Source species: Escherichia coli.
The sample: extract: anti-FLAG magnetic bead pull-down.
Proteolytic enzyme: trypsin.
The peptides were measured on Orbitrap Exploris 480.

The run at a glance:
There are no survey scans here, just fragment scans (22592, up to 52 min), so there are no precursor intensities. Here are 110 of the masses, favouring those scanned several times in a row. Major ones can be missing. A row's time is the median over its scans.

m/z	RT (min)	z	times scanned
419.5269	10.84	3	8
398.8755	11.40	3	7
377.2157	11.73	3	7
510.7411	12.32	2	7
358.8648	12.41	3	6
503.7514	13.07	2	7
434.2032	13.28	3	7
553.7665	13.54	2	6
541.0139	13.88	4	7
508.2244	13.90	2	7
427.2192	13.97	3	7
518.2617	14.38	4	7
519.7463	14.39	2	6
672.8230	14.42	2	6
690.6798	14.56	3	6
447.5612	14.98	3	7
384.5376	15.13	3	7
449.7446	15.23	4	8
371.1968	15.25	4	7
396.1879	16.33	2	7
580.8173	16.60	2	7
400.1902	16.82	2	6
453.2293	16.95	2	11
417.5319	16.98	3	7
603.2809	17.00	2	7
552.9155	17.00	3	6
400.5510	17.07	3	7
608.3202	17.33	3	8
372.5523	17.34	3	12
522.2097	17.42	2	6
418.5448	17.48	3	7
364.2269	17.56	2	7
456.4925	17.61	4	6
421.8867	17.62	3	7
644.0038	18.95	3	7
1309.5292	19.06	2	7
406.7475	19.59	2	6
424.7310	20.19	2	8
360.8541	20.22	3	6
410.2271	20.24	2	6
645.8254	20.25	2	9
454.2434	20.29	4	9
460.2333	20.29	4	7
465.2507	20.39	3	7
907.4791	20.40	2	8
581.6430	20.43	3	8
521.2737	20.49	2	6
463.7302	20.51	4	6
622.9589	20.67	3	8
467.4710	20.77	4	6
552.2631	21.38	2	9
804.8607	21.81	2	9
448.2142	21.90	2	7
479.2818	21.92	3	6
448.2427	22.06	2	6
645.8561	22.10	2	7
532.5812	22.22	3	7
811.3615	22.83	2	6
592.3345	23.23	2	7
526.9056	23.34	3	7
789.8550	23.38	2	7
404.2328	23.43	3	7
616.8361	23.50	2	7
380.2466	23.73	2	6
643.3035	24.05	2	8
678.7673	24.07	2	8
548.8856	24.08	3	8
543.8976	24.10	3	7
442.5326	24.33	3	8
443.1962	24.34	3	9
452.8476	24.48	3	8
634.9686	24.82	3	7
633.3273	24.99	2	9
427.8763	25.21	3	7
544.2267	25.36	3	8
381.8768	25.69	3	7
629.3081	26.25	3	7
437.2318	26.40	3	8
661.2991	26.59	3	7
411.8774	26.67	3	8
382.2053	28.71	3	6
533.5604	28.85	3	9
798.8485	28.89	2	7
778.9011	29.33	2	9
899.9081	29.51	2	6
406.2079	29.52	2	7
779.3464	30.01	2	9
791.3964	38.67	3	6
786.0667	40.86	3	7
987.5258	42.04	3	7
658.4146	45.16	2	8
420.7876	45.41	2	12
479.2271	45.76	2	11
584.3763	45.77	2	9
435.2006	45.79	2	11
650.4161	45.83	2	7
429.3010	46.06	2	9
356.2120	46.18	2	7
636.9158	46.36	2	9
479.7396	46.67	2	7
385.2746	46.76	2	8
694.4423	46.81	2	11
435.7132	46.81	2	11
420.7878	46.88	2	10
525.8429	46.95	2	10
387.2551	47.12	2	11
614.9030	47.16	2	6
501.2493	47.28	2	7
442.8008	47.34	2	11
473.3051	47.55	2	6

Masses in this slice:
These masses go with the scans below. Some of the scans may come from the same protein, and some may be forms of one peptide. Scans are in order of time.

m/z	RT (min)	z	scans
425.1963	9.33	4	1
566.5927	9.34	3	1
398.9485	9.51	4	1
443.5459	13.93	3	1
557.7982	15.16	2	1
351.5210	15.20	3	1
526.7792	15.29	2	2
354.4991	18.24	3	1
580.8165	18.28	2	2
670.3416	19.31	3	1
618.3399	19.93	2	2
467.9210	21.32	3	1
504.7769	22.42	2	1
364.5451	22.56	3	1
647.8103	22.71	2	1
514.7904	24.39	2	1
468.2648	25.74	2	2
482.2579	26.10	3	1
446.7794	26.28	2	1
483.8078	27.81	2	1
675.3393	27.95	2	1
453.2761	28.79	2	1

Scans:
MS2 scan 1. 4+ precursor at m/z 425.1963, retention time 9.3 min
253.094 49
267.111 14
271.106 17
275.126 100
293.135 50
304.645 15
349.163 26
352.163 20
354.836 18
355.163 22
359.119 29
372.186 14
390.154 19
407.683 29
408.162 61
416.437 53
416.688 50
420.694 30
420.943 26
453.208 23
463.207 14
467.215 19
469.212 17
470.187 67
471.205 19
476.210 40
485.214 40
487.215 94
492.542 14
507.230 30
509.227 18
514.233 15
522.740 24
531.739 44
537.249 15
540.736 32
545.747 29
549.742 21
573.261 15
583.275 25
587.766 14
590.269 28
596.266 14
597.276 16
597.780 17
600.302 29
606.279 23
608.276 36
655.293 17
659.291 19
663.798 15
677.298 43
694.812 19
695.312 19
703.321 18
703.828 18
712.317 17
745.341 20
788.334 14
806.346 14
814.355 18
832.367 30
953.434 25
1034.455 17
Putative peptide: KNEDIEHSHTVDHH (99%)
Peaks accounted for:
m/z 253.094: internal DH
m/z 267.111: internal EH
m/z 275.126: y2-H2O
m/z 293.135: y2
m/z 304.645: y5 2+
m/z 352.163: internal VDH
m/z 355.163: b3-NH3
m/z 359.119: internal NED
m/z 372.186: b3
m/z 390.154: y3-H2O
m/z 407.683: y7-H2O 2+
m/z 408.162: y3
m/z 416.688: y7 2+
m/z 420.694: parent-H2O 4+
m/z 420.943: parent-NH3 4+
m/z 453.208: internal HTVD
m/z 463.207: internal HSHT
m/z 469.212: b12 3+
m/z 470.187: b4-NH3
m/z 476.210: y8-H2O 2+
m/z 485.214: y8 2+
m/z 487.215: b4
m/z 507.230: y4
m/z 540.736: y9-H2O 2+
m/z 545.747: b9 2+
m/z 549.742: y9 2+
m/z 583.275: b5-NH3
m/z 587.766: b10-NH3 2+
m/z 590.269: y5-H2O
m/z 596.266: b10 2+
m/z 597.276: y10-H2O 2+
m/z 597.780: y10-H2O 2+ isotope
m/z 600.302: b5
m/z 606.279: y10 2+
m/z 608.276: y5
m/z 663.798: y11 2+
m/z 694.812: b12-NH3 2+
m/z 695.312: b12-NH3 2+ isotope
m/z 703.321: b12 2+
m/z 703.828: b12 2+ isotope
m/z 712.317: b6-NH3
m/z 745.341: y6
m/z 814.355: y7-H2O
m/z 832.367: y7
m/z 953.434: b8

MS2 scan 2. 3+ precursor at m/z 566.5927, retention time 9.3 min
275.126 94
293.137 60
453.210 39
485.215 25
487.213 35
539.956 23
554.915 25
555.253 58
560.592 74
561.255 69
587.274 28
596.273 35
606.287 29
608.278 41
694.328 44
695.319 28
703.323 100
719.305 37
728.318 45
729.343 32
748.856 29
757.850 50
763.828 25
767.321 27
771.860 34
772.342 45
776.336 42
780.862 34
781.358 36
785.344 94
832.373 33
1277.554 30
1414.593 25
The same neutral mass as scan 1, at another charge and at about the same time. Shared peaks include scan 1's b4, b10 2+, b12 2+, y2, y5, y7, y8 2+ and y10 2+.
Putative peptide: KNEDIEHSHTVDHH (99%)
Peaks accounted for:
m/z 275.126: y2-H2O
m/z 293.137: y2
m/z 453.210: internal HTVD
m/z 485.215: y8 2+
m/z 487.213: b4
m/z 560.592: parent-H2O 3+
m/z 587.274: b10-H2O 2+
m/z 596.273: b10 2+
m/z 606.287: y10 2+
m/z 608.278: y5
m/z 694.328: b12-H2O 2+
m/z 703.323: b12 2+
m/z 719.305: y12-H2O 2+
m/z 728.318: y12 2+
m/z 729.343: b6
m/z 771.860: b13 2+
m/z 776.336: y13-H2O 2+
m/z 785.344: y13 2+
m/z 832.373: y7

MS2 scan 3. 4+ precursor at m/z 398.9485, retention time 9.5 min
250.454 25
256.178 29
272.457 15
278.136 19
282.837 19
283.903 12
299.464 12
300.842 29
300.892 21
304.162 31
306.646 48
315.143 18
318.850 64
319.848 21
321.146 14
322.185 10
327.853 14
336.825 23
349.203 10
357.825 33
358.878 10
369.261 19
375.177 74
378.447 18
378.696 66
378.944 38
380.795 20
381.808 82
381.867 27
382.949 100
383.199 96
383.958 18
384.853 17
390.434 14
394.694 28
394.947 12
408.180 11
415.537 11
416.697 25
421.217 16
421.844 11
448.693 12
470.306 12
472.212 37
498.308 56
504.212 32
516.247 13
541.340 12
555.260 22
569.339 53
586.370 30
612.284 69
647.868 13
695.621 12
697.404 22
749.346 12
Putative peptide: VRIEAQM[Oxidation]HGGGHER (99%)
Peaks accounted for:
m/z 250.454: y7 3+
m/z 256.178: b2
m/z 278.136: y5 2+
m/z 299.464: y8 3+
m/z 304.162: y2
m/z 306.646: y6 2+
m/z 349.203: b6 2+
m/z 369.261: b3
m/z 375.177: y7 2+
m/z 382.949: parent-CH4SO 4+
m/z 383.199: parent-CH4SO 4+ isotope
m/z 384.853: b11 3+
m/z 394.694: parent-NH3 4+
m/z 394.947: parent-NH3 4+ isotope
m/z 416.697: y8-CH4SO 2+
m/z 448.693: y8 2+
m/z 470.306: a4
m/z 498.308: b4
m/z 504.212: y9-NH3 2+
m/z 555.260: y5
m/z 569.339: b5
m/z 612.284: y6
m/z 697.404: b6
m/z 749.346: y7

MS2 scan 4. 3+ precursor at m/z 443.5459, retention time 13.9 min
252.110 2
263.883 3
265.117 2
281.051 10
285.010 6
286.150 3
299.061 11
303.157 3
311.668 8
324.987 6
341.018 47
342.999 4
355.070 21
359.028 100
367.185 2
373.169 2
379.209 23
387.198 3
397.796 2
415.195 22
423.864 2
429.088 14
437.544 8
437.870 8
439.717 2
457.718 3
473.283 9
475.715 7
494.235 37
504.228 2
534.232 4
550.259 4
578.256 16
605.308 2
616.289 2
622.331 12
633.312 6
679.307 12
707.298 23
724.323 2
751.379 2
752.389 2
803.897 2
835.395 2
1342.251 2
Putative peptide: REEYEKDFGR (99%)
Peaks accounted for:
m/z 286.150: b2
m/z 303.157: y5-NH3 2+
m/z 311.668: y5 2+
m/z 367.185: y6-H2O 2+
m/z 373.169: internal EKD
m/z 379.209: y3
m/z 387.198: a3
m/z 415.195: b3
m/z 437.544: parent-H2O 3+
m/z 437.870: parent-NH3 3+
m/z 457.718: y7 2+
m/z 475.715: b7 2+
m/z 494.235: y4
m/z 550.259: a4
m/z 578.256: b4
m/z 605.308: y5-NH3
m/z 622.331: y5
m/z 679.307: a5
m/z 707.298: b5
m/z 751.379: y6
m/z 835.395: b6

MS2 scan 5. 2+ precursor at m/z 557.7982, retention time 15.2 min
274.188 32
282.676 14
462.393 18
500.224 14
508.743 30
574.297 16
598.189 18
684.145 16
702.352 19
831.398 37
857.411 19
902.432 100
Putative peptide: VLAEQNADVR (99%)
Peaks accounted for:
m/z 274.188: y2
m/z 574.297: y5
m/z 702.352: y6
m/z 831.398: y7
m/z 902.432: y8

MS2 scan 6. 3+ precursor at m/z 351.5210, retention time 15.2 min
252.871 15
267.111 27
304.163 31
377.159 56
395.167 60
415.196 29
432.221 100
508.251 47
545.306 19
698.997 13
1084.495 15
Putative peptide: HEQLLQER (99%)
Peaks accounted for:
m/z 267.111: b2
m/z 304.163: y2
m/z 377.159: b3-H2O
m/z 395.167: b3
m/z 415.196: y3-NH3
m/z 432.221: y3
m/z 508.251: b4
m/z 545.306: y4

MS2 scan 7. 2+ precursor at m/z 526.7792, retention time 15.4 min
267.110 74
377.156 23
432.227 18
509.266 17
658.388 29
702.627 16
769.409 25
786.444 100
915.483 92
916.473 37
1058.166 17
Putative peptide: HEQLLQER (99%)
Peaks accounted for:
m/z 267.110: b2
m/z 377.156: b3-H2O
m/z 432.227: y3
m/z 658.388: y5
m/z 769.409: y6-NH3
m/z 786.444: y6
m/z 915.483: y7

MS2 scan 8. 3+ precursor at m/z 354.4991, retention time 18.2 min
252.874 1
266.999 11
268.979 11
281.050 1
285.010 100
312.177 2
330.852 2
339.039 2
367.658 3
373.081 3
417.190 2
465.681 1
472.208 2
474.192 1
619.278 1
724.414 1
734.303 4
Putative peptide: EVVDFC[Carbamidomethyl]HR (90%)
Peaks accounted for:
m/z 312.177: y2
m/z 367.658: y5 2+
m/z 417.190: y6 2+
m/z 472.208: y3
m/z 619.278: y4
m/z 734.303: y5

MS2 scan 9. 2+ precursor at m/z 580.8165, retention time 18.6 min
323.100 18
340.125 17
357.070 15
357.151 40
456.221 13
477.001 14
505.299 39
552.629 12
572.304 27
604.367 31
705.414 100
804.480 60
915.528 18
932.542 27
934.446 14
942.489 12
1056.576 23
Putative peptide: NNQVTVTGSLK (99%)
Peaks accounted for:
m/z 340.125: b3-NH3
m/z 357.151: b3
m/z 456.221: b4
m/z 505.299: y5
m/z 572.304: parent-NH3 2+
m/z 604.367: y6
m/z 705.414: y7
m/z 804.480: y8
m/z 932.542: y9

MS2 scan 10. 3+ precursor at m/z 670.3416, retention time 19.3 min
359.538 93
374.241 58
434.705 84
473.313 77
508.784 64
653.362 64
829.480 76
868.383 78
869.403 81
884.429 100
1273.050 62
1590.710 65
Putative peptide: LQM[Oxidation]QHVDPSQENIVVQK (90%)
Peaks accounted for:
m/z 374.241: y3
m/z 434.705: b7 2+
m/z 473.313: y4
m/z 829.480: y7
m/z 868.383: b7
m/z 884.429: y15 2+

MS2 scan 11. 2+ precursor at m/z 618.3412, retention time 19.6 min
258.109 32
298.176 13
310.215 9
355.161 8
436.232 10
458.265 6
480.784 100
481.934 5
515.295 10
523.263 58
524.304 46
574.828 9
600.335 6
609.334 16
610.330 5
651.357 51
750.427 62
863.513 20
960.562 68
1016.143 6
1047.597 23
Putative peptide: STSPIVKSFNR (99%)
Peaks accounted for:
m/z 258.109: b3-H2O
m/z 298.176: internal SPI
m/z 310.215: internal PIV
m/z 355.161: b4-H2O
m/z 436.232: y3
m/z 480.784: y8 2+
m/z 515.295: y9-H2O 2+
m/z 523.263: y4
m/z 524.304: y9 2+
m/z 574.828: y10 2+
m/z 609.334: parent-H2O 2+
m/z 651.357: y5
m/z 750.427: y6
m/z 863.513: y7
m/z 960.562: y8
m/z 1047.597: y9

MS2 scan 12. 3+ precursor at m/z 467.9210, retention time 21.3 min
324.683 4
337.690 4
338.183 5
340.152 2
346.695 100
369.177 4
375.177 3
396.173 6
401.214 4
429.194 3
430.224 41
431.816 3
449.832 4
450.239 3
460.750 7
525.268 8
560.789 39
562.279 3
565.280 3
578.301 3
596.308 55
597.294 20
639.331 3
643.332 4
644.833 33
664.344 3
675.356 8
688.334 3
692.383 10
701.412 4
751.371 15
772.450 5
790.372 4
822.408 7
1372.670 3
Putative peptide: LPAAEIDPTYRR (99%)
Peaks accounted for:
m/z 337.690: y5-H2O 2+
m/z 338.183: y5-NH3 2+
m/z 346.695: y5 2+
m/z 369.177: internal PAAE
m/z 429.194: internal AEID
m/z 430.224: y11 3+
m/z 460.750: y7 2+
m/z 525.268: y8 2+
m/z 560.789: y9 2+
m/z 578.301: y4-NH3
m/z 596.308: y10 2+
m/z 644.833: y11 2+
m/z 675.356: y5-NH3
m/z 692.383: y5

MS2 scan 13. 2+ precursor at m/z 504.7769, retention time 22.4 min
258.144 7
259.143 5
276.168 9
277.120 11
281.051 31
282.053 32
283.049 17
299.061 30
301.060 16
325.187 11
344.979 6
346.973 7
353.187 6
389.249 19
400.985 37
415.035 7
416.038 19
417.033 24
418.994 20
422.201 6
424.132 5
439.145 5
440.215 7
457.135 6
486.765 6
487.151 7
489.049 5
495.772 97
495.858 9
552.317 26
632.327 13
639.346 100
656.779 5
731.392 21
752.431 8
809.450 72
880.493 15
Putative peptide: QAGLSYITR (99%)
Peaks accounted for:
m/z 258.144: internal GLS
m/z 259.143: y2-NH3
m/z 276.168: y2
m/z 353.187: b4-NH3
m/z 389.249: y3
m/z 440.215: b5-NH3
m/z 495.772: parent-H2O 2+
m/z 552.317: y4
m/z 639.346: y5
m/z 752.431: y6
m/z 809.450: y7
m/z 880.493: y8

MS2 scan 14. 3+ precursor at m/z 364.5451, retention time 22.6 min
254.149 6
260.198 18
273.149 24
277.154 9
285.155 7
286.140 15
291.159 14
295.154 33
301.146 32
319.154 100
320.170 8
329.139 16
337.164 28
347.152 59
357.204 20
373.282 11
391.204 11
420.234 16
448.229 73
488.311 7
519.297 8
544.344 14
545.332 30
Putative peptide: RYAGVGDIIK (99%)
Peaks accounted for:
m/z 260.198: y2
m/z 285.155: internal AGVG
m/z 286.140: internal GDI
m/z 320.170: b2
m/z 373.282: y3
m/z 391.204: b3
m/z 420.234: a4
m/z 448.229: b4
m/z 488.311: y4
m/z 545.332: y5

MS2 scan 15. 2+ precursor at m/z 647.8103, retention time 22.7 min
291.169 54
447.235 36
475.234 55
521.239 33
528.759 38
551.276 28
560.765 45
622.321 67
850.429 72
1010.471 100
Putative peptide: GVQC[Carbamidomethyl]DLAM[Oxidation]IGSK (90%)
Peaks accounted for:
m/z 291.169: y3
m/z 551.276: y5
m/z 560.765: y10-H2O 2+
m/z 622.321: y6
m/z 850.429: y8
m/z 1010.471: y9

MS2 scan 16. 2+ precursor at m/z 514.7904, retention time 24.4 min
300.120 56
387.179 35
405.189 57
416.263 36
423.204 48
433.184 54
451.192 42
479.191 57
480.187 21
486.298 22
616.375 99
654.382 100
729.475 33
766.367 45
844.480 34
Putative peptide: SPDITVGAIR (90%)
Peaks accounted for:
m/z 300.120: b3
m/z 416.263: y4
m/z 616.375: y6
m/z 729.475: y7
m/z 844.480: y8

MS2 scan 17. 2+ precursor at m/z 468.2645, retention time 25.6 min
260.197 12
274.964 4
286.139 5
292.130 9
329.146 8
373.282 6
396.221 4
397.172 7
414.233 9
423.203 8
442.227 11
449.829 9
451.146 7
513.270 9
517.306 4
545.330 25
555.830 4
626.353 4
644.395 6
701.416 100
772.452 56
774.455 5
Against scan 14, this peptide measures about 156.10 Da lighter. Recurring here: that scan's y2, y3 and y5. Moved by the same mass: that scan's b4 to 292.130 (b3 here).
Putative peptide: YAGVGDIIK (99%)
Peaks accounted for:
m/z 260.197: y2
m/z 286.139: internal GDI
m/z 292.130: b3
m/z 329.146: internal GVGD
m/z 373.282: y3
m/z 545.330: y5
m/z 644.395: y6
m/z 701.416: y7
m/z 772.452: y8

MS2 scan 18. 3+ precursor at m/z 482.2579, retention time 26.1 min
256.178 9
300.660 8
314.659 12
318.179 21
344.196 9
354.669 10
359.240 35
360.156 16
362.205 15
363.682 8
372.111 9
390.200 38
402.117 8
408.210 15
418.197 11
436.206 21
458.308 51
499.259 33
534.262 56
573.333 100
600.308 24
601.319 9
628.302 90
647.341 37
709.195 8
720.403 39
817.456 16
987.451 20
Putative peptide: VRENEPFDVALR (99%)
Peaks accounted for:
m/z 256.178: b2
m/z 314.659: b5 2+
m/z 354.669: b6-NH3 2+
m/z 359.240: y3
m/z 360.156: internal PFD
m/z 458.308: y4
m/z 499.259: b4
m/z 573.333: y5
m/z 600.308: a5
m/z 628.302: b5
m/z 720.403: y6
m/z 817.456: y7
m/z 987.451: b8

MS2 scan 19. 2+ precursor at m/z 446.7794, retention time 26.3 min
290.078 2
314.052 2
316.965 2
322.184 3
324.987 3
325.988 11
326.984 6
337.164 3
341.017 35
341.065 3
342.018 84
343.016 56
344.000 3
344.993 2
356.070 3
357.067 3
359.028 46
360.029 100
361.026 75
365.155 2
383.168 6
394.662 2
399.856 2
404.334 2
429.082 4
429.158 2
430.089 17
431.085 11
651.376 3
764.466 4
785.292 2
Putative peptide: KIIDYIK (35%); or something else (65%)
Peaks accounted for:
m/z 651.376: y5
m/z 764.466: y6

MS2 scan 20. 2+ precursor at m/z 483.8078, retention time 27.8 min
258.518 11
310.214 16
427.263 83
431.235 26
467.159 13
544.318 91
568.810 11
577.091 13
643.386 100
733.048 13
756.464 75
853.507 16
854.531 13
Putative peptide: IPLVIANAR (95%)
Peaks accounted for:
m/z 310.214: internal PLV
m/z 427.263: y8 2+
m/z 431.235: y4
m/z 544.318: y5
m/z 643.386: y6
m/z 756.464: y7

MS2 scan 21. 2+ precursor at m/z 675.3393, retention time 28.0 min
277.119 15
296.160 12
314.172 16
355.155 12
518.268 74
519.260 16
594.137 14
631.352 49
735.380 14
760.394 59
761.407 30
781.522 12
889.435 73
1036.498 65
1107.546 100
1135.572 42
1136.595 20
Putative peptide: EIAFEELGSQAR (99%)
Peaks accounted for:
m/z 277.119: internal FE
m/z 296.160: b3-H2O
m/z 314.172: b3
m/z 518.268: y5
m/z 631.352: y6
m/z 760.394: y7
m/z 889.435: b8
m/z 1036.498: y9
m/z 1107.546: y10

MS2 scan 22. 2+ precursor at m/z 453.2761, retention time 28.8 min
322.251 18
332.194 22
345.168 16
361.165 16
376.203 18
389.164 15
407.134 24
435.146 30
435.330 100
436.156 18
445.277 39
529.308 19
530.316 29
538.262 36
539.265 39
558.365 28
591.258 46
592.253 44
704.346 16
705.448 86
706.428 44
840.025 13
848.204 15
Putative peptide: TVFLIGGAK (85%); or something else (15%)
Peaks accounted for:
m/z 332.194: y4
m/z 445.277: y5
m/z 558.365: y6

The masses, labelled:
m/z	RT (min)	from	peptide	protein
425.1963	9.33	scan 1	KNEDIEHSHTVDHH	acrB
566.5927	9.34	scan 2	KNEDIEHSHTVDHH	acrB
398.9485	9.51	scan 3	VRIEAQM[Oxidation]HGGGHER	iscS
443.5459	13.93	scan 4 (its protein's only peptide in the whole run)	REEYEKDFGR	tdcC (rests on one peptide)
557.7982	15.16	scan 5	VLAEQNADVR	dacA
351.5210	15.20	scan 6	HEQLLQER	glpT
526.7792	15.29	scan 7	HEQLLQER	glpT
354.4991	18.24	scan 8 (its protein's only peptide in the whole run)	EVVDFC[Carbamidomethyl]HR	gatY (rests on one peptide)
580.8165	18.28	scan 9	NNQVTVTGSLK	waaA
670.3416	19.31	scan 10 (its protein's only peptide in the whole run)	LQM[Oxidation]QHVDPSQENIVVQK	ftsL (rests on one peptide)
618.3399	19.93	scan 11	STSPIVKSFNR	-
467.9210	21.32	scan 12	LPAAEIDPTYRR	glpT
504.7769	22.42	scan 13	QAGLSYITR	waaA
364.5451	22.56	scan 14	RYAGVGDIIK	rplN
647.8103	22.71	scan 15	GVQC[Carbamidomethyl]DLAM[Oxidation]IGSK	atpG
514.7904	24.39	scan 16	SPDITVGAIR	fliM
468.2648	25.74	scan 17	YAGVGDIIK	rplN
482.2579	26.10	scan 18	VRENEPFDVALR	rpsU
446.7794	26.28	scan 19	KIIDYIK (only a guess)	dacA (or a close relative), if the peptide is right
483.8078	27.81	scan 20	IPLVIANAR	waaA
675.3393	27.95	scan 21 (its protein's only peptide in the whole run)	EIAFEELGSQAR	ybjQ (rests on one peptide)
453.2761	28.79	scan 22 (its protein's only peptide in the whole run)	TVFLIGGAK	tolR (rests on one peptide)

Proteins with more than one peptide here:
- Scans 6, 7 and 12: 2 peptides of Glycerol-3-phosphate transporter (glpT, P08194). These scans cover residues 14-25 and 442-449 of its 452 residues.
- Scans 9, 13 and 20: 3 peptides of 3-deoxy-D-manno-octulosonic acid transferase (waaA, P0AC77). These scans cover residues 146-154, 198-208 and 283-291 of its 425 residues.
- Scans 14 and 17: 2 peptides of Large ribosomal subunit protein uL14 (rplN, P0ADY5). These scans cover residues 31-40 of its 123 residues.